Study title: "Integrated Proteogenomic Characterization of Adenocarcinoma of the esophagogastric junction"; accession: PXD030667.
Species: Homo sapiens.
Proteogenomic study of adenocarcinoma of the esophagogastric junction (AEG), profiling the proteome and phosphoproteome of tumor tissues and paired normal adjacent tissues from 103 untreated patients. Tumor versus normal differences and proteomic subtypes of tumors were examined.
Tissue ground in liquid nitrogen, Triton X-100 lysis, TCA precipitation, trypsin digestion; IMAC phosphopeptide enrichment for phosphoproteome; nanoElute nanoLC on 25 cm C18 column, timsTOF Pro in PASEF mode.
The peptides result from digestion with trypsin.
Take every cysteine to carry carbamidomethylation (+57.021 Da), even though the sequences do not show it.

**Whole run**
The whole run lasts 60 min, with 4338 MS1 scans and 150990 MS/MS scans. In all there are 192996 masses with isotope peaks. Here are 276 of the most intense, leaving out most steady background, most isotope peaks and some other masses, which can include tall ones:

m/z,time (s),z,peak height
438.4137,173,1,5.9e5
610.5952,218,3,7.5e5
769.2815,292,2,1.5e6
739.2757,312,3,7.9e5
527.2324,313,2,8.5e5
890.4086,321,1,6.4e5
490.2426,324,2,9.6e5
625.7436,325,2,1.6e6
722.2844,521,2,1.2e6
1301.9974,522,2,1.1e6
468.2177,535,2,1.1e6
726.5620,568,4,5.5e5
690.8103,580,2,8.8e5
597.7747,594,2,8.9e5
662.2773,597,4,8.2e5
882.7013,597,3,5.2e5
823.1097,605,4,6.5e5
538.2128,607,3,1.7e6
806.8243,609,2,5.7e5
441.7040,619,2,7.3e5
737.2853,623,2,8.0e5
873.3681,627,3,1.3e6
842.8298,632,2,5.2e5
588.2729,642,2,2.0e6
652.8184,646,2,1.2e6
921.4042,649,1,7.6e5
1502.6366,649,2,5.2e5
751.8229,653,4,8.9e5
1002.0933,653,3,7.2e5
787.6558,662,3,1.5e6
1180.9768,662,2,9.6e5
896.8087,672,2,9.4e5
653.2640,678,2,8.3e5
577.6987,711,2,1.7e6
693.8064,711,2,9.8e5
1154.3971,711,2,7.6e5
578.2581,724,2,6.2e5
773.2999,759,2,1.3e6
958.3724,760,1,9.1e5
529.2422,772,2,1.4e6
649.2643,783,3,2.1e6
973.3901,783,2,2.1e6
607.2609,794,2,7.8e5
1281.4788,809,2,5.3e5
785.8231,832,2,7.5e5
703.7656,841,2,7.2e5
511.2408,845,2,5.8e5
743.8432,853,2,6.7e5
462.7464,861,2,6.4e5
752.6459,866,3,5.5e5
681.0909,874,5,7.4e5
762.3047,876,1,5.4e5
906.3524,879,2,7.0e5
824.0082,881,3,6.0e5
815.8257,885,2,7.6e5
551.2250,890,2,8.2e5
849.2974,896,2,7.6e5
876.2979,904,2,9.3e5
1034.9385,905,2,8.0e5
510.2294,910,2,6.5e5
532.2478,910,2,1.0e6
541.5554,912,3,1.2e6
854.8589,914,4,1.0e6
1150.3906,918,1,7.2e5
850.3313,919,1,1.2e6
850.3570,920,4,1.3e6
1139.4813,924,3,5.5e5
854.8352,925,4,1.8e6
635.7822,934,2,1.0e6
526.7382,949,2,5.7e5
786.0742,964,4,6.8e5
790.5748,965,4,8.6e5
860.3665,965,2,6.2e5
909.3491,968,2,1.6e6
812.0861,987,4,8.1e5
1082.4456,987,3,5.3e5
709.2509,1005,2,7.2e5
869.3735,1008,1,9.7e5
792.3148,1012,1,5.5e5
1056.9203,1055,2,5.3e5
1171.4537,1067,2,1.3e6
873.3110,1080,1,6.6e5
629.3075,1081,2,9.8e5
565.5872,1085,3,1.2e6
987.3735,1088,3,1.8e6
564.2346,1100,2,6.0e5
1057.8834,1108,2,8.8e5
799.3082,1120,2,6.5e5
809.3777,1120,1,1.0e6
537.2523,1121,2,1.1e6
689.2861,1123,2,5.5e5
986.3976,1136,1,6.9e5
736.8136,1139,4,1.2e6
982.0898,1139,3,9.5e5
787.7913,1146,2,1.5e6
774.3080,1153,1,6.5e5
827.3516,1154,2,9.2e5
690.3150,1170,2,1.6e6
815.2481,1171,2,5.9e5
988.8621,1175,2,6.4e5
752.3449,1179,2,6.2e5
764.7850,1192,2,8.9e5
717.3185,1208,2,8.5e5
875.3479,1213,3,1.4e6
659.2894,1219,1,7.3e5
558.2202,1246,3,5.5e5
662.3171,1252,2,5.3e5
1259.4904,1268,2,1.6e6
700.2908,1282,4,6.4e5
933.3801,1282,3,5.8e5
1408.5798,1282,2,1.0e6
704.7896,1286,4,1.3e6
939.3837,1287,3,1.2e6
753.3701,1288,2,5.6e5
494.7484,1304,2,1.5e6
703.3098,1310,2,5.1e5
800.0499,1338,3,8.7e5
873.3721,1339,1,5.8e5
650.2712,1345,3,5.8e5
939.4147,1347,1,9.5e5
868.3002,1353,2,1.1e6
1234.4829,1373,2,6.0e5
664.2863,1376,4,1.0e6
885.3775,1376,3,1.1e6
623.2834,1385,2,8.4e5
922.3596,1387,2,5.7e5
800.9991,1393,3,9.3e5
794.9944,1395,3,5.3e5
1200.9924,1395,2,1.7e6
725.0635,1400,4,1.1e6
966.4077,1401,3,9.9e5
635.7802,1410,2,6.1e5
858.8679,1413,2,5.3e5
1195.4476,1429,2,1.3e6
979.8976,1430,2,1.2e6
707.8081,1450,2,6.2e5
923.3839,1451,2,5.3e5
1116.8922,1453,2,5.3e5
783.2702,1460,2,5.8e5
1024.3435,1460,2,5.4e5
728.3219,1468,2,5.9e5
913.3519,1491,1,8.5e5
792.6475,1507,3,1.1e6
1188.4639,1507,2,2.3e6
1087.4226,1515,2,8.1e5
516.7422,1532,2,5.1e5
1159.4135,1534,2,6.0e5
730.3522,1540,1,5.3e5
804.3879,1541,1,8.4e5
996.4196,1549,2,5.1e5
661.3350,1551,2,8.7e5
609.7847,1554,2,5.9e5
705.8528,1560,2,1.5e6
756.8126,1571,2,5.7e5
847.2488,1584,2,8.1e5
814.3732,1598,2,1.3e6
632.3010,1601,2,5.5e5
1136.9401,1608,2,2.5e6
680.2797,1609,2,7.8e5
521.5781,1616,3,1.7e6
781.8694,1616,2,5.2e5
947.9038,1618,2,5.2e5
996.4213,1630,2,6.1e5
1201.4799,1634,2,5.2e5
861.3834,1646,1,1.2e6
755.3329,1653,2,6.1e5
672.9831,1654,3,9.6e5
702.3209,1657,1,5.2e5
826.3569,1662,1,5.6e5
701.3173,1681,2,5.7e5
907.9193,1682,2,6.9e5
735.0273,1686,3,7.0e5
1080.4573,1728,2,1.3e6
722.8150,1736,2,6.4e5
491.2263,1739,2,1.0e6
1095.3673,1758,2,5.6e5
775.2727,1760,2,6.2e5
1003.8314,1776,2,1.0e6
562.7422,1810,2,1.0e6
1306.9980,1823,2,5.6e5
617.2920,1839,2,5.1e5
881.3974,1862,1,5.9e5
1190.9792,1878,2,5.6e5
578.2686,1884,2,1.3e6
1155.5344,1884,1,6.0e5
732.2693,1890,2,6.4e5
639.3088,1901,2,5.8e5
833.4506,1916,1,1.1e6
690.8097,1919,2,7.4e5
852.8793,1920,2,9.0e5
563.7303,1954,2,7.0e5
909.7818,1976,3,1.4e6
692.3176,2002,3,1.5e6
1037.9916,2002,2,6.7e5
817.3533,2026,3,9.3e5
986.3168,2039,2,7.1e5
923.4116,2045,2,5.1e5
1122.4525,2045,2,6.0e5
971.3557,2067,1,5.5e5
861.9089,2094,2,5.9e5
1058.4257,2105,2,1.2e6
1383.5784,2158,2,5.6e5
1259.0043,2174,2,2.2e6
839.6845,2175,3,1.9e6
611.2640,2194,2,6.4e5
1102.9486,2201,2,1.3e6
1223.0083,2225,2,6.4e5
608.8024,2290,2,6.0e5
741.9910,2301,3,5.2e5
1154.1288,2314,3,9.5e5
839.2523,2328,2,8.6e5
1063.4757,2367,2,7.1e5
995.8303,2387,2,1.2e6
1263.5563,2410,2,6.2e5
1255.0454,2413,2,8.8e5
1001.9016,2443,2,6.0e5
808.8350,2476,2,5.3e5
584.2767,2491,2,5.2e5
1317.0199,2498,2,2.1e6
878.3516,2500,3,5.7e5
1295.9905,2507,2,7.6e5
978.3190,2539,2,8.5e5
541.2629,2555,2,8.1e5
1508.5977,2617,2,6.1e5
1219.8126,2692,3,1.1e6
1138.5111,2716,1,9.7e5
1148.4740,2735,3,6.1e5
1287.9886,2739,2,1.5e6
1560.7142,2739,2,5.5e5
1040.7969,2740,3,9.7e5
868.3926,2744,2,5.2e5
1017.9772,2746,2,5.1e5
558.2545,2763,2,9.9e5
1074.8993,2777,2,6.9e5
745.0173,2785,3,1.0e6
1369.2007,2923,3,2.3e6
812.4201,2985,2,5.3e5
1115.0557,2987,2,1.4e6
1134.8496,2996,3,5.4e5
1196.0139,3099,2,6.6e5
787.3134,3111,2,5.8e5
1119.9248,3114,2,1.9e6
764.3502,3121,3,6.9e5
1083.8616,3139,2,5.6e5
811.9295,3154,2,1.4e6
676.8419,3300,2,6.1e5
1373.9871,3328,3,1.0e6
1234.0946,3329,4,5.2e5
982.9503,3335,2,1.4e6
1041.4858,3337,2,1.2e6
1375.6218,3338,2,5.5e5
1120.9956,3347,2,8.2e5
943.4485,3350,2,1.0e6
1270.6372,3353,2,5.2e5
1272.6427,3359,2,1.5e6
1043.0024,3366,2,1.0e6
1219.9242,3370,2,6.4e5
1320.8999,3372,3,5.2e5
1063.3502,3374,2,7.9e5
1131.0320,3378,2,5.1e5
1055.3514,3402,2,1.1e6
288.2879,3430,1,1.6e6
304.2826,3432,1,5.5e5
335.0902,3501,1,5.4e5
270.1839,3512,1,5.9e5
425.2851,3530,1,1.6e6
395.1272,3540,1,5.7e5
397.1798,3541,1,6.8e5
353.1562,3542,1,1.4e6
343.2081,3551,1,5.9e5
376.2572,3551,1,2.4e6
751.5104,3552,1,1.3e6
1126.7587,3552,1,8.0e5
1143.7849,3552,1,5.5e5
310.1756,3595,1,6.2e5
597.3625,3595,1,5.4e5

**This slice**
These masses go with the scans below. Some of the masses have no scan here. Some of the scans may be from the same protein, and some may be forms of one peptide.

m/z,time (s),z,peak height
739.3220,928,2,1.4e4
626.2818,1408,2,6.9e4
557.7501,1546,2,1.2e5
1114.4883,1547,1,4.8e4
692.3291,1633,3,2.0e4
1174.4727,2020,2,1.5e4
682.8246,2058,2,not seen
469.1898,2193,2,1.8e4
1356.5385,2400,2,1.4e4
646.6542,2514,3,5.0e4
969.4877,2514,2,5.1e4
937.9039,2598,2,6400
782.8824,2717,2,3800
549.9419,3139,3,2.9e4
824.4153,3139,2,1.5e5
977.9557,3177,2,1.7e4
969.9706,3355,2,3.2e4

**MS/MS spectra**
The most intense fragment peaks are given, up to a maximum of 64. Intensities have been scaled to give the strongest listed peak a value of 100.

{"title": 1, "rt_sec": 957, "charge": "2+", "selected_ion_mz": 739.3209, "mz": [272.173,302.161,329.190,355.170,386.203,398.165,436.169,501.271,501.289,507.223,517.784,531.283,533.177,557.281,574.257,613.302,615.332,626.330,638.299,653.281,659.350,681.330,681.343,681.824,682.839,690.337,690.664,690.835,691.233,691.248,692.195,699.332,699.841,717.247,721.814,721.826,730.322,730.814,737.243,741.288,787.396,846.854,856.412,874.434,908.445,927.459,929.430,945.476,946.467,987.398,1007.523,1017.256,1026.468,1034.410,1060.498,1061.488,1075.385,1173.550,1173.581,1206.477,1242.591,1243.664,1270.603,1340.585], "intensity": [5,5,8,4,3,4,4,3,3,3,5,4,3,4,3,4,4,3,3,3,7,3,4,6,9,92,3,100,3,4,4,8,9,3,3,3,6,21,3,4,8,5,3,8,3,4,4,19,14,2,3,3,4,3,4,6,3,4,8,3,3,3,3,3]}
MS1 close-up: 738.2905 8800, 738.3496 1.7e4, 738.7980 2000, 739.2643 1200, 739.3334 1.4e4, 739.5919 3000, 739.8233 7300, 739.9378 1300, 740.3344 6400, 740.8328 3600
Sequence: HS[Phospho]LDASQGTATGPR
Assignment confidence: 0.99
From: Pyruvate dehydrogenase protein X component, mitochondrial (PDHX, O00330)
Labelled peaks: 272.17 -> y2, 329.19 -> y3, 501.27 -> y5, 533.18 -> b4, 659.35 -> y7, 690.34 -> precursor-H3PO4++, 690.84 -> precursor-H3PO4++ isotope, 691.25 -> b6, 730.32 -> precursor-H2O++, 730.81 -> precursor-NH3++, 787.40 -> y8, 856.41 -> y9-H2O, 874.43 -> y9, 927.46 -> y10-H2O, 945.48 -> y10, 1060.50 -> y11, 1173.58 -> y12, 1206.48 -> b12, 1242.59 -> y13-H3PO4, 1340.59 -> y13

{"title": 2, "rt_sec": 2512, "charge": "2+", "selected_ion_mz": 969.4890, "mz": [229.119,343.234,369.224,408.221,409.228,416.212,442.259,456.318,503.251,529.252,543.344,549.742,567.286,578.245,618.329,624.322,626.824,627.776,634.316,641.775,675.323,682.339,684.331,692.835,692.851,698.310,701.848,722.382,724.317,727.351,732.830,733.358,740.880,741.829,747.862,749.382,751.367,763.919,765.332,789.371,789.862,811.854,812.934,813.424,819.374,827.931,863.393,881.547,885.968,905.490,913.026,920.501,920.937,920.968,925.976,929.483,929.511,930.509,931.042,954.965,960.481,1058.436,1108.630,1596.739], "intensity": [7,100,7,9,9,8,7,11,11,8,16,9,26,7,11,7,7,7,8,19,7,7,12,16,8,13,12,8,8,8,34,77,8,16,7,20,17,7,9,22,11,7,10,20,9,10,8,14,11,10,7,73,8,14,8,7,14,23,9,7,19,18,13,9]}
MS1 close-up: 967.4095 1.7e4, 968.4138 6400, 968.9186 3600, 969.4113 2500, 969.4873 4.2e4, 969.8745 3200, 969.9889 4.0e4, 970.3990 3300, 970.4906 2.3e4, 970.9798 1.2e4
Sequence: PSEPRPS[Phospho]PEPQISIPVK
Assignment confidence: 0.99
From: Pyruvate dehydrogenase protein X component, mitochondrial (PDHX, O00330)
Labelled peaks: 343.23 -> y3, 456.32 -> y4, 543.34 -> y5, 567.29 -> b5, 641.78 -> b11++, 692.85 -> b13-H3PO4++, 698.31 -> b12++, 732.83 -> b13-H2O++, 733.36 -> b7-H3PO4, 741.83 -> b13++, 749.38 -> b14-H3PO4++, 789.37 -> b14-H2O++, 789.86 -> b14-NH3++, 812.93 -> y14++, 881.55 -> y8, 920.50 -> precursor-H3PO4++, 920.97 -> y16++, 960.48 -> precursor-H2O++

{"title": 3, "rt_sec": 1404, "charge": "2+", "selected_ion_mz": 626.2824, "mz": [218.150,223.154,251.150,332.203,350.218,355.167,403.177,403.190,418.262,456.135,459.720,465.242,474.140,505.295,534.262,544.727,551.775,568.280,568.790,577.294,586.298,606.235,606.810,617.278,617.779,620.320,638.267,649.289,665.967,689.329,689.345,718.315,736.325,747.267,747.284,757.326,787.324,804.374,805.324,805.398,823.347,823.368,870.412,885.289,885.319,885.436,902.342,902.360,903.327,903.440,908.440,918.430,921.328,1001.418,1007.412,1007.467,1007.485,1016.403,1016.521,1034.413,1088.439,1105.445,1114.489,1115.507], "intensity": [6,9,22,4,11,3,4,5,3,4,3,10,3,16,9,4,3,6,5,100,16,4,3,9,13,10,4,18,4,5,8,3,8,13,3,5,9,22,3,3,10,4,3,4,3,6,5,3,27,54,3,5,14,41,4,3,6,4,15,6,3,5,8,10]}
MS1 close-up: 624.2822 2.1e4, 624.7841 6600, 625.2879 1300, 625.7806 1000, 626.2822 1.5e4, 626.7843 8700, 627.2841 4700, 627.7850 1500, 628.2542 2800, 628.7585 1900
Sequence: HLVDS[Phospho]DSSLAK
Assignment confidence: 0.99
From: Metalloreductase STEAP3 (STEAP3, Q658P3)
Labelled peaks: 218.15 -> y2, 223.15 -> a2, 251.15 -> b2, 332.20 -> b3-H2O, 350.22 -> b3, 403.18 -> internal DSSL, 418.26 -> y4, 465.24 -> b4, 505.30 -> y5, 534.26 -> b5-H3PO4, 577.29 -> precursor-H3PO4++, 617.28 -> precursor-H2O++, 617.78 -> precursor-NH3++, 620.32 -> y6, 649.29 -> b6-H3PO4, 689.35 -> y7-H3PO4, 736.33 -> b7-H3PO4, 747.27 -> b6, 787.32 -> y7, 804.37 -> y8-H3PO4, 823.37 -> b8-H3PO4, 885.32 -> y8-NH3, 902.34 -> y8, 903.33 -> b8-H2O, 903.44 -> y9-H3PO4, 921.33 -> b8, 1001.42 -> y9, 1007.49 -> b10-H3PO4, 1016.40 -> b9-H2O, 1016.52 -> y10-H3PO4, 1034.41 -> b9, 1105.45 -> b10, 1114.49 -> y10

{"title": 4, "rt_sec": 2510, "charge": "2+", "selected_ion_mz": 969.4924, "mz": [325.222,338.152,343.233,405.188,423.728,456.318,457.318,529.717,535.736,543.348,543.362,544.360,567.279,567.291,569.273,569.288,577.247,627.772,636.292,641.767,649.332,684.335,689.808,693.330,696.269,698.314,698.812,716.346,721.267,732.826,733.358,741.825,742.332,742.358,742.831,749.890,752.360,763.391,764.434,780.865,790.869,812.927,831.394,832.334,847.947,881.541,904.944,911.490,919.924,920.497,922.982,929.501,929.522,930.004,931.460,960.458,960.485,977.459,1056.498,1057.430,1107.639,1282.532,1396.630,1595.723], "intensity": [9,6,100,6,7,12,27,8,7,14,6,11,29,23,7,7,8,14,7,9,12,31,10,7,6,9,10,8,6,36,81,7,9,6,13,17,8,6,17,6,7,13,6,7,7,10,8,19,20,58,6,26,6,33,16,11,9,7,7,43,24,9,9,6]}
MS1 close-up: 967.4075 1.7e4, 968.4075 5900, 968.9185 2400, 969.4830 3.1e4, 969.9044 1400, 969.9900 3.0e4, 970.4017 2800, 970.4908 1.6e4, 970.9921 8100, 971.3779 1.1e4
Same precursor as scan 2 and at about the same time. Recurring here: scan 2's b11++, b12++, b13++, y3, y4, y5, y8 and y14++.
Sequence: PSEPRPS[Phospho]PEPQISIPVK
Assignment confidence: 0.99
From: Pyruvate dehydrogenase protein X component, mitochondrial (PDHX, O00330)
Labelled peaks: 325.22 -> y3-H2O, 343.23 -> y3, 456.32 -> y4, 543.35 -> y5, 567.29 -> b5, 641.77 -> b11++, 649.33 -> b12-H3PO4++, 689.81 -> b12-NH3++, 698.31 -> b12++, 698.81 -> b12++ isotope, 732.83 -> b13-H2O++, 733.36 -> b7-H3PO4, 741.83 -> b13++, 742.33 -> b13++ isotope, 742.83 -> b13++ 2nd isotope, 812.93 -> y14++, 881.54 -> y8, 920.50 -> precursor-H3PO4++, 960.49 -> precursor-H2O++, 1056.50 -> b10-H3PO4, 1057.43 -> b9, 1107.64 -> y10, 1282.53 -> b11, 1595.72 -> b14

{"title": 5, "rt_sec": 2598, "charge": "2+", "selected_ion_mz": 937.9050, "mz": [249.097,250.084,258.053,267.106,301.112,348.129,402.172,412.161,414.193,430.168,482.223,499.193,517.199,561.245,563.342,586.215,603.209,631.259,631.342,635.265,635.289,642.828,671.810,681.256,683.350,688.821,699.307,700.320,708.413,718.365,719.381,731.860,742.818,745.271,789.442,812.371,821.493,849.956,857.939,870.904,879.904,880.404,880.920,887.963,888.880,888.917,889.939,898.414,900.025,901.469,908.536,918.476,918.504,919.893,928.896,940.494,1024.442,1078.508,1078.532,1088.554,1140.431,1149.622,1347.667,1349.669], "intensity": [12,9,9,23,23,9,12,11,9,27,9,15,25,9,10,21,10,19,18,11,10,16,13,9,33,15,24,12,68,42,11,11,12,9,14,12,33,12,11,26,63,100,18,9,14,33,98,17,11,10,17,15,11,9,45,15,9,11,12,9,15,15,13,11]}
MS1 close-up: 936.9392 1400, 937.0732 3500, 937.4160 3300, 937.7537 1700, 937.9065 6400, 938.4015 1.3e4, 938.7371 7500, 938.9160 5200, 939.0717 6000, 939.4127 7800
Sequence: EHYSS[Phospho]LCSLSDQLAGK
Assignment confidence: 0.95
Other candidates: EHYS[Phospho]SLCSLSDQLAGK, probability 0.05
The fragments leave the site open.
From: Metalloreductase STEAP3 (STEAP3, Q658P3)
Labelled peaks for the first candidate: 249.10 -> b2-H2O, 267.11 -> b2, 402.17 -> a3, 412.16 -> b3-H2O, 430.17 -> b3, 499.19 -> b4-H2O, 517.20 -> b4, 586.22 -> b5-H3PO4, 631.26 -> b11-H3PO4++, 699.31 -> b6-H3PO4, 718.37 -> y7, 918.48 -> y9, 928.90 -> precursor-H2O++, 1078.51 -> y10

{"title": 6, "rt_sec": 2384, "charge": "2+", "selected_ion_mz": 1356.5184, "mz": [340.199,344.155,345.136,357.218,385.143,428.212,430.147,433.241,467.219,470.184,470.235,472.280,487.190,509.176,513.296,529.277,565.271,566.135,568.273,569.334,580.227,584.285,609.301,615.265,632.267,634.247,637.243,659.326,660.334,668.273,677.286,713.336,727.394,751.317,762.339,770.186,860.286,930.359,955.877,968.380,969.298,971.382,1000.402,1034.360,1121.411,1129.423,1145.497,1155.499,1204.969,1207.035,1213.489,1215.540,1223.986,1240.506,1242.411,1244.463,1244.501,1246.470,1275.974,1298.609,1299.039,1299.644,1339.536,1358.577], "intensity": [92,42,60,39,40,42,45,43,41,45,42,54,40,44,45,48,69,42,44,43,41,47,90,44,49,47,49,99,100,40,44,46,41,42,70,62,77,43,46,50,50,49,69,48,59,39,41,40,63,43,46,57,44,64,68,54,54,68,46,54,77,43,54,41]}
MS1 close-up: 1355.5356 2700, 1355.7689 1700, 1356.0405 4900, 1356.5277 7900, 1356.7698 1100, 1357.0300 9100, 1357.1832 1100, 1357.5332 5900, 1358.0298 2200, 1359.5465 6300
Sequence: GLNTSQES[Phospho]DDDILDESSS[Phospho]PEGTQK
Assignment confidence: 0.40
Other candidates: GLNTS[Phospho]QESDDDILDESSS[Phospho]PEGTQK, probability 0.15; GLNTSQESDDDILDES[Phospho]SS[Phospho]PEGTQK, probability 0.10; GLNT[Phospho]SQESDDDILDESSS[Phospho]PEGTQK, probability 0.10
The fragments leave the site open.
From: Rho guanine nucleotide exchange factor 16 (ARHGEF16, Q5VV41), if the peptide is right
Labelled peaks for the first candidate: 433.24 -> y4, 659.33 -> y6, 1000.40 -> y9, 1129.42 -> y10, 1242.41 -> b11, 1244.46 -> y11, 1339.54 -> y12-H2O

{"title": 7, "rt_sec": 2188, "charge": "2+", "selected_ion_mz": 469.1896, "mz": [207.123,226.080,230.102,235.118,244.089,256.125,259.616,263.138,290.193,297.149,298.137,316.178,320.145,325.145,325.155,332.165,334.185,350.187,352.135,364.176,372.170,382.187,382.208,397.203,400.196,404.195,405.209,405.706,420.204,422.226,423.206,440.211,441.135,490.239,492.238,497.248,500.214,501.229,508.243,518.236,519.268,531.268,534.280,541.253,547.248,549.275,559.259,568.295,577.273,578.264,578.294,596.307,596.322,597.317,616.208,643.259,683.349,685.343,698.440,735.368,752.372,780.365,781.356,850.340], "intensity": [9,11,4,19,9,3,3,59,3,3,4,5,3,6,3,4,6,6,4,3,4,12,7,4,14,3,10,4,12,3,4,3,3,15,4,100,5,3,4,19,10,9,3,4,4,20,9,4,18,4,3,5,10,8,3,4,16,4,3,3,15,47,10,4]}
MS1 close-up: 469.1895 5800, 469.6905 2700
Sequence: SS[Phospho]SVPHPF
Assignment confidence: 0.75
Other candidates: S[Phospho]SSVPHPF, probability 0.20
The fragments leave the site open.
From: Rho guanine nucleotide exchange factor 16 (ARHGEF16, Q5VV41)
Labelled peaks for the first candidate: 207.12 -> internal PH-CO, 235.12 -> internal PH, 244.09 -> b3-H3PO4, 263.14 -> y2, 334.19 -> internal VPH, 382.19 -> y3-H2O, 400.20 -> y3, 420.20 -> precursor-H3PO4++, 440.21 -> b5-H3PO4, 441.14 -> b4, 497.25 -> y4, 577.27 -> b6-H3PO4, 596.32 -> y5, 683.35 -> y6, 752.37 -> y7-H3PO4, 850.34 -> y7

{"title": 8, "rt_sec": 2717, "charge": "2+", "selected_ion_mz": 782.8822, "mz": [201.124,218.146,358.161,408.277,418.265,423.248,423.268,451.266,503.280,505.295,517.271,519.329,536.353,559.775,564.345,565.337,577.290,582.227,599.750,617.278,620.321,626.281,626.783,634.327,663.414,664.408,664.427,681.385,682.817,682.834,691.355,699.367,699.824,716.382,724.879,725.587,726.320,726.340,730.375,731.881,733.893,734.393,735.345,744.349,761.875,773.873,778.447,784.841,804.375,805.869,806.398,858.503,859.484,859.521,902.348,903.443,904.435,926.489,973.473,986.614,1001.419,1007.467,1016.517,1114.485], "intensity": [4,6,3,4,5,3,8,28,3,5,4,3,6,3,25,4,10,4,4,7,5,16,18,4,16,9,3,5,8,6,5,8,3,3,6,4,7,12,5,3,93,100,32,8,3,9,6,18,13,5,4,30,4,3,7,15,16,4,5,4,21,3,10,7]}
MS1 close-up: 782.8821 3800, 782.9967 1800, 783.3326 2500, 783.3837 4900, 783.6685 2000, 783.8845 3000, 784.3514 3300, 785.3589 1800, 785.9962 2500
Relative to scan 3, the neutral mass is about 313.20 Da heavier. Recurring here: scan 3's y2, y4, y5, y6, y8, y9 and y10. Moved by the same mass: scan 3's b2 to 564.35 (b5 here), b3 to 663.41 (b6 here), b4 to 778.45 (b7 here).
Sequence: ISLHLVDS[Phospho]DSSLAK
Assignment confidence: 0.99
From: Metalloreductase STEAP3 (STEAP3, Q658P3)
Labelled peaks: 201.12 -> b2, 218.15 -> y2, 418.27 -> y4, 423.27 -> a4, 451.27 -> b4, 505.30 -> y5, 536.35 -> a5, 564.35 -> b5, 577.29 -> y11-H3PO4++, 617.28 -> y11-H2O++, 620.32 -> y6, 626.28 -> y11++, 626.78 -> y11++ isotope, 663.41 -> b6, 682.83 -> y12++, 726.34 -> y13++, 733.89 -> precursor-H3PO4++, 734.39 -> precursor-H3PO4++ isotope, 773.87 -> precursor-H2O++, 778.45 -> b7, 804.38 -> y8-H3PO4, 902.35 -> y8, 903.44 -> y9-H3PO4, 1001.42 -> y9, 1016.52 -> y10-H3PO4, 1114.49 -> y10

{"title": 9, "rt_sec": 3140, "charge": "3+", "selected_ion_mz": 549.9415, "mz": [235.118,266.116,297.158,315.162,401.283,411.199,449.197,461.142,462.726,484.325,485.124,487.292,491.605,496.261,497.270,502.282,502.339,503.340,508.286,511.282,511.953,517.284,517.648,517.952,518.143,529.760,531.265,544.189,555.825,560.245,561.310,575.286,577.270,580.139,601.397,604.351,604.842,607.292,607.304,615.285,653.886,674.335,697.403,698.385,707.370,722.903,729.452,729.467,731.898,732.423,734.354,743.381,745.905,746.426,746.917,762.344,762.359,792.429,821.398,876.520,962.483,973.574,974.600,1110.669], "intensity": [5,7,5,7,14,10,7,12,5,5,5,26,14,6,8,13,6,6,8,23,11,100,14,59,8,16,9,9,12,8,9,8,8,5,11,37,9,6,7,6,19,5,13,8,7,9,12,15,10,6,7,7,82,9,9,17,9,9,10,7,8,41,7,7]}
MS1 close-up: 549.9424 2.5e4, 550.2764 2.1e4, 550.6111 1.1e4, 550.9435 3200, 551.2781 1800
Sequence: S[Phospho]SSVPHPFQVTLLR
Assignment confidence: 0.50
Other candidates: SS[Phospho]SVPHPFQVTLLR, probability 0.45
The fragments leave the site open.
From: Rho guanine nucleotide exchange factor 16 (ARHGEF16, Q5VV41)
Labelled peaks for the first candidate: 235.12 -> internal PH, 401.28 -> y3, 411.20 -> b8-H3PO4++, 484.33 -> y4-H2O, 487.29 -> y8++, 502.34 -> y4, 517.28 -> precursor-H3PO4+++, 555.83 -> y9++, 575.29 -> b11-H3PO4++, 577.27 -> b6-H3PO4, 601.40 -> y5, 604.35 -> y10++, 653.89 -> y11++, 674.34 -> b7-H3PO4, 697.40 -> y12++, 729.47 -> y6, 731.90 -> y13-H2O++, 821.40 -> b8-H3PO4, 876.52 -> y7, 973.57 -> y8

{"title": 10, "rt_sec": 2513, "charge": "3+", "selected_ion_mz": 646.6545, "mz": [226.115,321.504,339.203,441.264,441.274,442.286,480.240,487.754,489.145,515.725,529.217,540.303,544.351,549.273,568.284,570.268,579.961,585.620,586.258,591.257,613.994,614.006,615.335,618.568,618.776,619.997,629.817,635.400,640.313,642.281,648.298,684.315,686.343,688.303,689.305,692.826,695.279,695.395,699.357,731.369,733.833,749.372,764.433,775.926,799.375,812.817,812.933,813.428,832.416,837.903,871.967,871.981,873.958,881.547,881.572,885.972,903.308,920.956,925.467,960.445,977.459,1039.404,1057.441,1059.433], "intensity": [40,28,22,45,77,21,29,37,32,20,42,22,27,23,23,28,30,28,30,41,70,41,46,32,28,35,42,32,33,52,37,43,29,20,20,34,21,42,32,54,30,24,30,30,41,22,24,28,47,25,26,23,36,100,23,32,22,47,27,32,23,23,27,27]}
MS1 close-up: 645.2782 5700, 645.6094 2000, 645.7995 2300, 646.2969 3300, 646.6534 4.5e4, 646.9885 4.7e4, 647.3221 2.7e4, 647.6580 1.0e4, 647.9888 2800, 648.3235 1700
Sequence: unassigned

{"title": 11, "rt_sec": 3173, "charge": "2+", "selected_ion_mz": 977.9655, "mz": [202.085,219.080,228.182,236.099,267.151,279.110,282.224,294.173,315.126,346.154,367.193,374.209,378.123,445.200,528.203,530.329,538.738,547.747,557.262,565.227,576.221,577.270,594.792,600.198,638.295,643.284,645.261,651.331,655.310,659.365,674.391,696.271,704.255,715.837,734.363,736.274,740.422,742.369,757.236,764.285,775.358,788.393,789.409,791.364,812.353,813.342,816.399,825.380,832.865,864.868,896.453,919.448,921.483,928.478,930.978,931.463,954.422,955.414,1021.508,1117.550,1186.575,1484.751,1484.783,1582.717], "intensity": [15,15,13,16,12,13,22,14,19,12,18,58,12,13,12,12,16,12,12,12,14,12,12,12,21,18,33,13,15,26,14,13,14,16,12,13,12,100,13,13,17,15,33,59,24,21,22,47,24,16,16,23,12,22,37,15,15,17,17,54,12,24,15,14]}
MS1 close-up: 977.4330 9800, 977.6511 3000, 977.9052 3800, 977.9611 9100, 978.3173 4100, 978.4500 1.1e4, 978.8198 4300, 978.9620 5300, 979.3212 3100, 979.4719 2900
Sequence: ILM[Oxidation]PSLS[Phospho]PTMEEGNIVK
Assignment confidence: 0.85
From: Pyruvate dehydrogenase protein X component, mitochondrial (PDHX, O00330)
Labelled peaks: 374.21 -> b3, 530.33 -> y5, 659.37 -> y6, 742.37 -> y14-H3PO4++, 791.36 -> y14++, 864.87 -> y15++, 919.45 -> y8, 1117.55 -> y10, 1186.58 -> y11-H3PO4

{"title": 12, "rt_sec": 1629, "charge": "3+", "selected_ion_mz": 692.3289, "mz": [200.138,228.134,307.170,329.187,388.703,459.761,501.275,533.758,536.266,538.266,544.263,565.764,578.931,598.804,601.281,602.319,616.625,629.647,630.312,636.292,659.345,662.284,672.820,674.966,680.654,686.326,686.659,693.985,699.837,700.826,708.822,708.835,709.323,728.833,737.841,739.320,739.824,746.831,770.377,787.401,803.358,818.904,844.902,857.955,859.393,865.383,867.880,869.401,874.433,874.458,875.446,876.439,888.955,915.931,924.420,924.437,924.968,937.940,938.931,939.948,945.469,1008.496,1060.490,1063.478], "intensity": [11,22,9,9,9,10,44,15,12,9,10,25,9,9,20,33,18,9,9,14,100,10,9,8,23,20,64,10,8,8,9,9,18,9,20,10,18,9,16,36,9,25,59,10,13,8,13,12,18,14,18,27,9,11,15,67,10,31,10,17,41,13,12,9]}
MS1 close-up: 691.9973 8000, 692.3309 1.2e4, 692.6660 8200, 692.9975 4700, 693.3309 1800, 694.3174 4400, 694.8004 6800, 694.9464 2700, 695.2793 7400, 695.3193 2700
Compared with scan 1, the neutral mass is about 597.34 Da heavier. Shared peaks include scan 1's y3, y5, y7, y8, y9, y10 and y11.
Sequence: NILEKHS[Phospho]LDASQGTATGPR
Assignment confidence: 0.99
From: Pyruvate dehydrogenase protein X component, mitochondrial (PDHX, O00330)
Labelled peaks: 200.14 -> a2, 228.13 -> b2, 329.19 -> y3, 501.28 -> y5, 565.76 -> b9++, 578.93 -> y16+++, 601.28 -> b10++, 602.32 -> y6, 616.63 -> y17+++, 636.29 -> b11-NH3++, 659.35 -> y7, 662.28 -> y13-NH3++, 686.33 -> precursor-H2O+++, 686.66 -> precursor-NH3+++, 699.84 -> b12-H2O++, 708.84 -> b12++, 728.83 -> b13-NH3++, 739.32 -> y14++, 770.38 -> y8-NH3, 787.40 -> y8, 803.36 -> y15++, 818.90 -> y16-H3PO4++, 859.39 -> y16-NH3++, 865.38 -> b16-NH3++, 867.88 -> y16++, 874.43 -> y9, 875.45 -> y17-H3PO4++, 915.93 -> y17-NH3++, 924.44 -> y17++, 945.47 -> y10, 1060.49 -> y11

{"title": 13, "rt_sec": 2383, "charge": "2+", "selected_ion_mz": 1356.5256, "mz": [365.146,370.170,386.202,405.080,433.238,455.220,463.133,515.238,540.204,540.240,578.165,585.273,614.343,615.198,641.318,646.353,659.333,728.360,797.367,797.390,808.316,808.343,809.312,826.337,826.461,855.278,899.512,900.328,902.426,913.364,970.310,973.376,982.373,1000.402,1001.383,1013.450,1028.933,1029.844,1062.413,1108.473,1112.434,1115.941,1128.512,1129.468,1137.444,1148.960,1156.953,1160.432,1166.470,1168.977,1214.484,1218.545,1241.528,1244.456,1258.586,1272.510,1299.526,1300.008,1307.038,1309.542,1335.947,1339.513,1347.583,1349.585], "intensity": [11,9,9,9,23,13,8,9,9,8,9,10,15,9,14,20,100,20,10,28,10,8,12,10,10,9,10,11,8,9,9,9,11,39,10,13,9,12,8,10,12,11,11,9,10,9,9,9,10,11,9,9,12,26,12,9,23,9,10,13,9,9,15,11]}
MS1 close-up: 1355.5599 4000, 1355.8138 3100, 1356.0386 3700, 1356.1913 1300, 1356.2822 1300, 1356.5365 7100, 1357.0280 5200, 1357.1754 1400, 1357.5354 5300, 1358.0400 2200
Sequence: GLNTS[Phospho]QESDDDILDESSS[Phospho]PEGTQK
Assignment confidence: 0.45
Other candidates: GLNTSQES[Phospho]DDDILDESSS[Phospho]PEGTQK, probability 0.40
The fragments leave the site open.
From: Rho guanine nucleotide exchange factor 16 (ARHGEF16, Q5VV41)
Labelled peaks for the first candidate: 386.20 -> b4, 433.24 -> y4, 455.22 -> b5-H3PO4, 641.32 -> y6-H2O, 659.33 -> y6, 728.36 -> y7-H3PO4, 808.32 -> y7-H2O, 809.31 -> y7-NH3, 826.34 -> y7, 902.43 -> y9-H3PO4, 913.36 -> y8, 982.37 -> y9-H2O, 1000.40 -> y9, 1112.43 -> y10-NH3, 1244.46 -> y11

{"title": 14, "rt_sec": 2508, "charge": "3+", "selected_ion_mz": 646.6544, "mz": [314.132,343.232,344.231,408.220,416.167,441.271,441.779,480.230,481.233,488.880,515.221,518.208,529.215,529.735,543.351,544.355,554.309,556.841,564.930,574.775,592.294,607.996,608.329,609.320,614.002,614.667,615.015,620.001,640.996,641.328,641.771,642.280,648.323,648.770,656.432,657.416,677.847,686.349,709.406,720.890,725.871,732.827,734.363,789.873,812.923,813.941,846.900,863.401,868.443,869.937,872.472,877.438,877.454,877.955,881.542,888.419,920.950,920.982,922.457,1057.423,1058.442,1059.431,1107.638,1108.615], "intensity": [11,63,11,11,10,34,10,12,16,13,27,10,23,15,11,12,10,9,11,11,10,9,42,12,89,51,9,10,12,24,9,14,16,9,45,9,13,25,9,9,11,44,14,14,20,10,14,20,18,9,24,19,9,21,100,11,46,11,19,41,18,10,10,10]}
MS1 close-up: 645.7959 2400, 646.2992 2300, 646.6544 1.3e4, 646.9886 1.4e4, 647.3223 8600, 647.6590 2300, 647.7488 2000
The same neutral mass as scan 2, in a different charge state and at about the same time. Recurring here: scan 2's b11++, y3, y5, y8, y14++ and y16++.
Sequence: PSEPRPS[Phospho]PEPQISIPVK
Assignment confidence: 0.99
From: Pyruvate dehydrogenase protein X component, mitochondrial (PDHX, O00330)
Labelled peaks: 314.13 -> b3, 343.23 -> y3, 416.17 -> b7++, 441.27 -> y8++, 480.23 -> b9-H3PO4++, 518.21 -> internal PRPS[Phospho], 529.22 -> b9++, 543.35 -> y5, 614.00 -> precursor-H3PO4+++, 641.00 -> precursor-NH3+++, 641.33 -> precursor-NH3+++ isotope, 641.77 -> b11++, 656.43 -> y6, 677.85 -> y12-NH3++, 686.35 -> y12++, 732.83 -> b13-H2O++, 789.87 -> b14-NH3++, 812.92 -> y14++, 846.90 -> b15++, 868.44 -> y15-H2O++, 877.45 -> y15++, 881.54 -> y8, 920.95 -> y16++, 1057.42 -> b9, 1107.64 -> y10

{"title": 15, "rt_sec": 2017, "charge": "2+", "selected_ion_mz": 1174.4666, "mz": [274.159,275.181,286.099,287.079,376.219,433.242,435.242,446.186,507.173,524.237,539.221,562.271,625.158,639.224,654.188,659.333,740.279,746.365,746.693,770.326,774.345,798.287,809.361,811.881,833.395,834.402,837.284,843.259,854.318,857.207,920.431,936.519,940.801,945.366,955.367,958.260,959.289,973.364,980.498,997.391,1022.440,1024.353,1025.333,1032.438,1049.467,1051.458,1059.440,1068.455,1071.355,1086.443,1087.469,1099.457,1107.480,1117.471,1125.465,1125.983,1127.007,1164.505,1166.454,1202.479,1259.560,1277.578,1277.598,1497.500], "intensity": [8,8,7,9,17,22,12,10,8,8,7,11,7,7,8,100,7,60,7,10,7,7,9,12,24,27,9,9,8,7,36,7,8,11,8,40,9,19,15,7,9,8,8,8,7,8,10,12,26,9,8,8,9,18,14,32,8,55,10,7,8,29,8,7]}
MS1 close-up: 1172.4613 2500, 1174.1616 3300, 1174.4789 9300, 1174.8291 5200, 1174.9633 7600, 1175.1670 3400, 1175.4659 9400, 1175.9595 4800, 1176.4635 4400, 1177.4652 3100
Sequence: TSQES[Phospho]DDDILDESSSPEGTQK
Assignment confidence: 0.90
Other candidates: T[Phospho]SQESDDDILDESSSPEGTQK, probability 0.05
The fragments leave the site open.
From: Rho guanine nucleotide exchange factor 16 (ARHGEF16, Q5VV41)
Labelled peaks for the first candidate: 376.22 -> y3, 433.24 -> y4, 446.19 -> b4, 659.33 -> y6, 746.37 -> y7, 833.40 -> y8, 920.43 -> y9, 958.26 -> b8, 973.36 -> b9-H3PO4, 1032.44 -> y10-NH3, 1049.47 -> y10, 1071.36 -> b9, 1086.44 -> b10-H3PO4, 1125.47 -> precursor-H3PO4++, 1164.51 -> y11, 1259.56 -> y12-H2O, 1277.58 -> y12, 1497.50 -> b13-H2O

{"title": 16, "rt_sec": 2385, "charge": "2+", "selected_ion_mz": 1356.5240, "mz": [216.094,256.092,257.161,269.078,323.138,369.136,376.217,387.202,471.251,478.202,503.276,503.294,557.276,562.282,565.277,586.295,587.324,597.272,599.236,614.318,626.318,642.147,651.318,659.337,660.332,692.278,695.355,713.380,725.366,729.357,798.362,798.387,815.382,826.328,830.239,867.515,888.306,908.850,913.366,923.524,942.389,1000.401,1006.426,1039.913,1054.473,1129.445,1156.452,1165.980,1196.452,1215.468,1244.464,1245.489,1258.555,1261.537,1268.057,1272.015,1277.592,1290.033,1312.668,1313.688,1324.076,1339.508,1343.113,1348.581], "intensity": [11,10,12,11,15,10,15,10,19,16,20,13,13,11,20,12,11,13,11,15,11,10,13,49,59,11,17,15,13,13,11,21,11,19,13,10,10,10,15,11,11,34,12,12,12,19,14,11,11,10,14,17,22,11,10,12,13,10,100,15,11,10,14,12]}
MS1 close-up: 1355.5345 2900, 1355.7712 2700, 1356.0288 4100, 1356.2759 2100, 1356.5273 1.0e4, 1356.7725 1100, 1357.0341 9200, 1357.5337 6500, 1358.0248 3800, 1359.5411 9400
Sequence: GLNTS[Phospho]QESDDDILDESSS[Phospho]PEGTQK
Assignment confidence: 0.35
Other candidates: GLNTSQES[Phospho]DDDILDESSS[Phospho]PEGTQK, probability 0.30; GLNT[Phospho]SQESDDDILDESSS[Phospho]PEGTQK, probability 0.20
The fragments leave the site open.
From: Rho guanine nucleotide exchange factor 16 (ARHGEF16, Q5VV41)
Labelled peaks for the first candidate: 257.16 -> a3, 376.22 -> y3, 562.28 -> y5, 659.34 -> y6, 815.38 -> y8-H3PO4, 826.33 -> y7, 913.37 -> y8, 1000.40 -> y9, 1129.45 -> y10, 1244.46 -> y11

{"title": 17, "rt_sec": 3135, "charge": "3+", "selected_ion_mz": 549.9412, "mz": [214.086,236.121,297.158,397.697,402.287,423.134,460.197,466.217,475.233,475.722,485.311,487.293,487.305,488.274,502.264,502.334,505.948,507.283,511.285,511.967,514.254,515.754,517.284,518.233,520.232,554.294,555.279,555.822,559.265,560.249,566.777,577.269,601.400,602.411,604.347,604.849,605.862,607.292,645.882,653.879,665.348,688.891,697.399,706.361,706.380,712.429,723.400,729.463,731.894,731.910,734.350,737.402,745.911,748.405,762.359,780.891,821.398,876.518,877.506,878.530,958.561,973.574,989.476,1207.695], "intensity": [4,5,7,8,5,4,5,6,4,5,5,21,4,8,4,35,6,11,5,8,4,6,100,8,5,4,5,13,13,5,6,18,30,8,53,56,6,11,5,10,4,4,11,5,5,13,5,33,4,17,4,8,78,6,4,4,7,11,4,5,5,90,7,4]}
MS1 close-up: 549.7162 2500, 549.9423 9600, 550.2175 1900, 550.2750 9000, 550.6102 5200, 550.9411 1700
Sequence: SS[Phospho]SVPHPFQVTLLR
Assignment confidence: 0.85
Other candidates: SSS[Phospho]VPHPFQVTLLR, probability 0.05; S[Phospho]SSVPHPFQVTLLR, probability 0.05
The fragments leave the site open.
From: Rho guanine nucleotide exchange factor 16 (ARHGEF16, Q5VV41)
Labelled peaks for the first candidate: 423.13 -> b4-H2O, 460.20 -> b8++, 475.23 -> b9-H3PO4++, 485.31 -> y4-NH3, 487.29 -> y8++, 502.33 -> y4, 517.28 -> precursor-H3PO4+++, 555.82 -> y9++, 577.27 -> b6-H3PO4, 601.40 -> y5, 604.35 -> y10++, 604.85 -> y10++ isotope, 607.29 -> internal PHPFQ, 653.88 -> y11++, 688.89 -> y12-NH3++, 697.40 -> y12++, 706.36 -> internal PHPFQV, 712.43 -> y6-NH3, 729.46 -> y6, 731.91 -> y13-H3PO4++, 780.89 -> y13++, 821.40 -> b8-H3PO4, 876.52 -> y7, 973.57 -> y8, 1207.70 -> y10

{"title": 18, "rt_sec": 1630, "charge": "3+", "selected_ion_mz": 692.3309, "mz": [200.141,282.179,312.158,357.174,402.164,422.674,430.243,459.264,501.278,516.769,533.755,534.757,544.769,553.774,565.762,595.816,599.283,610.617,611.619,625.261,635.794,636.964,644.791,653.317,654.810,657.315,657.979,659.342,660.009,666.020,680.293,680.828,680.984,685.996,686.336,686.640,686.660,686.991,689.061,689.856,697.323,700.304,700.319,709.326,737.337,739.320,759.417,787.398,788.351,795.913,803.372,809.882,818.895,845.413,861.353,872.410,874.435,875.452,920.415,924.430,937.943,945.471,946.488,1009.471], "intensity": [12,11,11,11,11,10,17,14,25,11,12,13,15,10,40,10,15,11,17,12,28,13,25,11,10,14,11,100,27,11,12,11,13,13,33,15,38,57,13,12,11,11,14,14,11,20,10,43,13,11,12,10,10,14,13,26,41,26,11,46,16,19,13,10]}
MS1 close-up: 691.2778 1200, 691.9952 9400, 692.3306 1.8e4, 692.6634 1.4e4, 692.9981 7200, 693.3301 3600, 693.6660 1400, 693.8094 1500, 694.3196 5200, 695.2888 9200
The same precursor as scan 12 and at about the same time. The peaks in common include that scan's y5, y7, y8, y9, y10, y14++, y15++ and y17++.
Sequence: NILEKHS[Phospho]LDASQGTATGPR
Assignment confidence: 0.99
From: Pyruvate dehydrogenase protein X component, mitochondrial (PDHX, O00330)
Labelled peaks: 200.14 -> a2, 430.24 -> y4, 459.26 -> b8-H3PO4++, 501.28 -> y5, 516.77 -> b9-H3PO4++, 565.76 -> b9++, 595.82 -> b11-H3PO4++, 635.79 -> b11-H2O++, 644.79 -> b11++, 659.34 -> y7, 686.34 -> precursor-H2O+++, 686.66 -> precursor-NH3+++, 686.99 -> precursor-NH3+++ isotope, 700.32 -> b12-NH3++, 737.34 -> b13++, 739.32 -> y14++, 787.40 -> y8, 803.37 -> y15++, 818.90 -> y16-H3PO4++, 874.44 -> y9, 875.45 -> y17-H3PO4++, 924.43 -> y17++, 945.47 -> y10

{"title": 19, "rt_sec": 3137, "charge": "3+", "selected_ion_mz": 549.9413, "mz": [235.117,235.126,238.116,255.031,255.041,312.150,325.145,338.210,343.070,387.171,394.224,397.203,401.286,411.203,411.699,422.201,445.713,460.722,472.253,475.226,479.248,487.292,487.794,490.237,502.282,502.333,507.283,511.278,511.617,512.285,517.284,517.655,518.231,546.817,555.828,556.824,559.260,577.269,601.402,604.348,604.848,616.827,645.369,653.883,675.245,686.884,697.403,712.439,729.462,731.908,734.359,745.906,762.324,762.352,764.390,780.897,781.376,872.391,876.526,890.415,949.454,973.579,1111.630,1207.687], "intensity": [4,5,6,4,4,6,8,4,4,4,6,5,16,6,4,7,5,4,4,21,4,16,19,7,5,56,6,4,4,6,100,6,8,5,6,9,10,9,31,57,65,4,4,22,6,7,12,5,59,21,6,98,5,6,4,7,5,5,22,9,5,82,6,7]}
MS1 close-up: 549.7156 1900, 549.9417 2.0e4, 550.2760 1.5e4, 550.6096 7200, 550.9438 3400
The same precursor as scan 17 and at about the same time. Shared peaks include scan 17's y8, y8++, y9++, y10, y10++, y11++, y12++ and y13++.
Sequence: SS[Phospho]SVPHPFQVTLLR
Assignment confidence: 0.85
Other candidates: SSS[Phospho]VPHPFQVTLLR, probability 0.10
The fragments leave the site open.
From: Rho guanine nucleotide exchange factor 16 (ARHGEF16, Q5VV41)
Labelled peaks for the first candidate: 235.12 -> internal PH, 255.04 -> b2, 401.29 -> y3, 411.20 -> b8-H3PO4++, 472.25 -> internal PFQV, 475.23 -> b9-H3PO4++, 487.29 -> y8++, 487.79 -> y8++ isotope, 502.33 -> y4, 517.28 -> precursor-H3PO4+++, 546.82 -> y9-H2O++, 555.83 -> y9++, 577.27 -> b6-H3PO4, 601.40 -> y5, 604.35 -> y10++, 604.85 -> y10++ isotope, 645.37 -> y11-NH3++, 653.88 -> y11++, 675.25 -> b6, 697.40 -> y12++, 712.44 -> y6-NH3, 729.46 -> y6, 731.91 -> y13-H3PO4++, 780.90 -> y13++, 876.53 -> y7, 949.45 -> b9-H3PO4, 973.58 -> y8, 1207.69 -> y10

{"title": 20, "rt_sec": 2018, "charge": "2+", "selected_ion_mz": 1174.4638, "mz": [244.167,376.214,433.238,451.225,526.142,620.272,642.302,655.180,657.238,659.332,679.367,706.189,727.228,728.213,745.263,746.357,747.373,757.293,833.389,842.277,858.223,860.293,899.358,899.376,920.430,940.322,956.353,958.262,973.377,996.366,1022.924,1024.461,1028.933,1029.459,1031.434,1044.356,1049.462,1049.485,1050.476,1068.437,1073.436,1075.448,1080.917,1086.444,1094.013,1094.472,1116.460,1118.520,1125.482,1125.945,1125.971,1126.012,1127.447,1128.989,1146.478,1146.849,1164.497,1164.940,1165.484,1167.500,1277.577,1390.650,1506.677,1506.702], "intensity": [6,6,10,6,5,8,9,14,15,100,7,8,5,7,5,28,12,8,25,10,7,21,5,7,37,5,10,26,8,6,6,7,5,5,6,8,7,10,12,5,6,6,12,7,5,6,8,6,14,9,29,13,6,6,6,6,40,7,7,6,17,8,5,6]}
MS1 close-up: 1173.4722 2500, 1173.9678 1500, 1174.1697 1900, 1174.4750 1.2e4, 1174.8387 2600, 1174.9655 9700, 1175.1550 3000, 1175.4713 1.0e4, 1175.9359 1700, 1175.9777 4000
Sequence: TSQES[Phospho]DDDILDESSSPEGTQK
Assignment confidence: 0.40
Other candidates: T[Phospho]SQESDDDILDESSSPEGTQK, probability 0.30; TS[Phospho]QESDDDILDESSSPEGTQK, probability 0.30
The fragments leave the site open.
From: Rho guanine nucleotide exchange factor 16 (ARHGEF16, Q5VV41)
Labelled peaks for the first candidate: 376.21 -> y3, 433.24 -> y4, 642.30 -> y6-NH3, 659.33 -> y6, 728.21 -> b6, 745.26 -> b7-H3PO4, 746.36 -> y7, 833.39 -> y8, 860.29 -> b8-H3PO4, 920.43 -> y9, 958.26 -> b8, 973.38 -> b9-H3PO4, 1031.43 -> y19-H3PO4++, 1049.49 -> y10, 1086.44 -> b10-H3PO4, 1125.48 -> precursor-H3PO4++, 1146.48 -> y11-H2O, 1164.50 -> y11, 1165.48 -> precursor-H2O++, 1277.58 -> y12, 1390.65 -> y13

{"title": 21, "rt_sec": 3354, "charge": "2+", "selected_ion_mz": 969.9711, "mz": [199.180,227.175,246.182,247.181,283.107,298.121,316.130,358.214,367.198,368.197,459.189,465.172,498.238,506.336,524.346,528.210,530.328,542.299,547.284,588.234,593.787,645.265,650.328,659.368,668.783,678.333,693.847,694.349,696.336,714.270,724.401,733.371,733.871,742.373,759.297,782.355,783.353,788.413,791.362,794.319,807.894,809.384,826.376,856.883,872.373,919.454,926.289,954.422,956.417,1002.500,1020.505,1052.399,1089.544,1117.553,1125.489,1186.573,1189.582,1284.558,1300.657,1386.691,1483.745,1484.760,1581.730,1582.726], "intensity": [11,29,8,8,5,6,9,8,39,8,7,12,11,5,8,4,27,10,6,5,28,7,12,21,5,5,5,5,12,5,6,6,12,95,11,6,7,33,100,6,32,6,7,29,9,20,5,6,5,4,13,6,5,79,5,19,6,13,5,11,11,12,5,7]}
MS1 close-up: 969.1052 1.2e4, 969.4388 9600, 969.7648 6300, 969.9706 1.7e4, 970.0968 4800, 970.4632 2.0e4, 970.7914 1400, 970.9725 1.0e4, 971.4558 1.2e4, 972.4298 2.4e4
Against scan 11, this peptide measures about 15.99 Da lighter. The peaks in common include scan 11's y5, y6, y10 and y14++. Moved by the same mass, divided by the ion's charge: scan 11's b3 to 358.21, y15++ to 856.88.
Sequence: ILMPSLS[Phospho]PTMEEGNIVK
Assignment confidence: 0.99
From: Pyruvate dehydrogenase protein X component, mitochondrial (PDHX, O00330)
Labelled peaks: 199.18 -> a2, 227.18 -> b2, 246.18 -> y2, 298.12 -> internal MPS-H2O, 316.13 -> internal MPS, 358.21 -> b3, 459.19 -> internal PTME, 465.17 -> internal PSLS[Phospho], 530.33 -> y5, 542.30 -> b5, 588.23 -> internal PTMEE, 593.79 -> y11-H3PO4++, 650.33 -> y12-H3PO4++, 659.37 -> y6, 693.85 -> y13-H3PO4++, 694.35 -> y13-H3PO4++ isotope, 724.40 -> b7-H3PO4, 742.37 -> y14-H3PO4++, 782.36 -> y14-H2O++, 788.41 -> y7, 791.36 -> y14++, 807.89 -> y15-H3PO4++, 856.88 -> y15++, 1002.50 -> y9-H2O, 1020.51 -> y9, 1117.55 -> y10, 1186.57 -> y11-H3PO4, 1284.56 -> y11, 1386.69 -> y13-H3PO4, 1483.75 -> y14-H3PO4, 1484.76 -> y14-H3PO4 isotope, 1581.73 -> y14, 1582.73 -> y14 isotope

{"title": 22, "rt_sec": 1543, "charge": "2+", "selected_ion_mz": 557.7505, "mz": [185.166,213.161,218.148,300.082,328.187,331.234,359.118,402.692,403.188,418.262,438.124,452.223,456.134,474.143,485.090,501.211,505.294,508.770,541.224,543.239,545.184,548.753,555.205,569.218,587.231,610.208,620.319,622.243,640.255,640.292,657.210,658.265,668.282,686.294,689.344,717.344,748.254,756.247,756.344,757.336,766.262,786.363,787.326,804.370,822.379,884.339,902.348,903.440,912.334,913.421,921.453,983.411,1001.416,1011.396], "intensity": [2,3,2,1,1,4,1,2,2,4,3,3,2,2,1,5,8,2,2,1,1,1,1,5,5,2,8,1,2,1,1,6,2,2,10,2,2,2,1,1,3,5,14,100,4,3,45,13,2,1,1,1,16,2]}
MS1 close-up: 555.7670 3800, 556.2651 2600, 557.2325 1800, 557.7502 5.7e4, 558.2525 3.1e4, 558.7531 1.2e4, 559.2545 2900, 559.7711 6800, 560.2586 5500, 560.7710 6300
Relative to scan 3, the neutral mass is about 137.06 Da lighter. The peaks in common include scan 3's y2, y4, y5, y6, y7, y8 and y9. Moved by the same mass: scan 3's b3 to 213.16 (b2 here), b4 to 328.19 (b3 here), b6 to 610.21 (b5 here).
Sequence: LVDS[Phospho]DSSLAK
Assignment confidence: 0.99
From: Metalloreductase STEAP3 (STEAP3, Q658P3)
Labelled peaks: 185.17 -> a2, 213.16 -> b2, 218.15 -> y2, 328.19 -> b3, 331.23 -> y3, 402.69 -> y8-H3PO4++, 418.26 -> y4, 452.22 -> y9-H3PO4++, 485.09 -> internal DS[Phospho]DS, 501.21 -> y9++, 505.29 -> y5, 508.77 -> precursor-H3PO4++, 548.75 -> precursor-H2O++, 610.21 -> b5, 620.32 -> y6, 686.29 -> b7-H3PO4, 689.34 -> y7-H3PO4, 766.26 -> b7-H2O, 787.33 -> y7, 804.37 -> y8-H3PO4, 884.34 -> y8-H2O, 902.35 -> y8, 903.44 -> y9-H3PO4, 983.41 -> y9-H2O, 1001.42 -> y9

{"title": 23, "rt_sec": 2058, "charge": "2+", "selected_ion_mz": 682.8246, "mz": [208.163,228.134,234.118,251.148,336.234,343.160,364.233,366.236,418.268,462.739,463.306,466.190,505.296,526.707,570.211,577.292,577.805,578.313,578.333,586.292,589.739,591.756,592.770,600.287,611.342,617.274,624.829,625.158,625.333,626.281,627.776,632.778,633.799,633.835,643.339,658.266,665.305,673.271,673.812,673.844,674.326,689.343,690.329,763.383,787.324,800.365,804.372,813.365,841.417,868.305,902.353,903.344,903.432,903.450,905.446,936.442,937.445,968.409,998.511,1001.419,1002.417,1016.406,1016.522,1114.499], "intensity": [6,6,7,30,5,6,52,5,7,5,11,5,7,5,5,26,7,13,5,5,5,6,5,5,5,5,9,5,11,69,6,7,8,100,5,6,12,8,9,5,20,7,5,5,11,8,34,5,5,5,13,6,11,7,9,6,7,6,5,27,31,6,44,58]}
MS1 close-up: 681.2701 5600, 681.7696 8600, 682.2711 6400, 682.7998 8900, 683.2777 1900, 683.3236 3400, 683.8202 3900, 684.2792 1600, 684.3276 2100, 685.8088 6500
Relative to scan 3, this peptide measures about 113.08 Da heavier. The peaks in common include scan 3's y4, y5, y7, y8, y9 and y10. Shifted by that mass: scan 3's b2 to 364.23 (b3 here), b3 to 463.31 (b4 here), b4 to 578.33 (b5 here).
Sequence: LHLVDS[Phospho]DSSLAK
Assignment confidence: 0.90
Other candidates: LHLVDSDS[Phospho]SLAK, probability 0.05
The fragments leave the site open.
From: Metalloreductase STEAP3 (STEAP3, Q658P3)
Labelled peaks for the first candidate: 251.15 -> b2, 336.23 -> a3, 364.23 -> b3, 418.27 -> y4, 463.31 -> b4, 505.30 -> y5, 577.29 -> y11-H3PO4++, 578.33 -> b5, 617.27 -> y11-H2O++, 626.28 -> y11++, 633.84 -> precursor-H3PO4++, 673.81 -> precursor-H2O++, 674.33 -> precursor-NH3++, 689.34 -> y7-H3PO4, 787.32 -> y7, 804.37 -> y8-H3PO4, 902.35 -> y8, 903.45 -> y9-H3PO4, 936.44 -> b9-H3PO4, 937.45 -> b9-H3PO4 isotope, 1001.42 -> y9, 1002.42 -> y9 isotope, 1016.41 -> b9-H2O, 1016.52 -> y10-H3PO4, 1114.50 -> y10

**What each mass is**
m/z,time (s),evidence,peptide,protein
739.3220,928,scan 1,HS[Phospho]LDASQGTATGPR,PDHX
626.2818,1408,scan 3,HLVDS[Phospho]DSSLAK,STEAP3
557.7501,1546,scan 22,LVDS[Phospho]DSSLAK,STEAP3
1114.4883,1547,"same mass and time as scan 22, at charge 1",LVDS[Phospho]DSSLAK,STEAP3
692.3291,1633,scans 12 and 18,NILEKHS[Phospho]LDASQGTATGPR,PDHX
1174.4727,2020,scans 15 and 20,TSQES[Phospho]DDDILDESSSPEGTQK (site uncertain),ARHGEF16
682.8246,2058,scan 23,LHLVDS[Phospho]DSSLAK (site uncertain),STEAP3
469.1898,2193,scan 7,SS[Phospho]SVPHPF (site uncertain),ARHGEF16
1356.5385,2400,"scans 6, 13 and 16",GLNTS[Phospho]QESDDDILDESSS[Phospho]PEGTQK (site uncertain),ARHGEF16
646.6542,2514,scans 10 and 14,PSEPRPS[Phospho]PEPQISIPVK,PDHX
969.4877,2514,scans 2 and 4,PSEPRPS[Phospho]PEPQISIPVK,PDHX
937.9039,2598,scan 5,EHYSS[Phospho]LCSLSDQLAGK (site uncertain),STEAP3
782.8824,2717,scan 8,ISLHLVDS[Phospho]DSSLAK,STEAP3
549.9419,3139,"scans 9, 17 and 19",SS[Phospho]SVPHPFQVTLLR (site uncertain),ARHGEF16
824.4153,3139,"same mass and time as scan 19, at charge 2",SS[Phospho]SVPHPFQVTLLR (site uncertain),ARHGEF16
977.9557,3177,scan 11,ILM[Oxidation]PSLS[Phospho]PTMEEGNIVK,PDHX
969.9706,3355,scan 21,ILMPSLS[Phospho]PTMEEGNIVK,PDHX

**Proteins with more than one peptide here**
- Scans 1, 2, 4, 11, 12, 14, 18 and 21: 4 peptides of Pyruvate dehydrogenase protein X component, mitochondrial (PDHX, O00330). These scans cover residues 59-75, 156-172 and 190-208 of its 501 residues.
- Scans 3, 5, 8, 22 and 23: 5 peptides of Metalloreductase STEAP3 (STEAP3, Q658P3). These scans cover residues 10-23 and 94-109 of its 488 residues.
- Scans 7, 9, 13, 15, 16, 17, 19 and 20: 4 peptides of Rho guanine nucleotide exchange factor 16 (ARHGEF16, Q5VV41). These scans cover residues 223-246 and 576-589 of its 709 residues. Scan 6 may belong here too.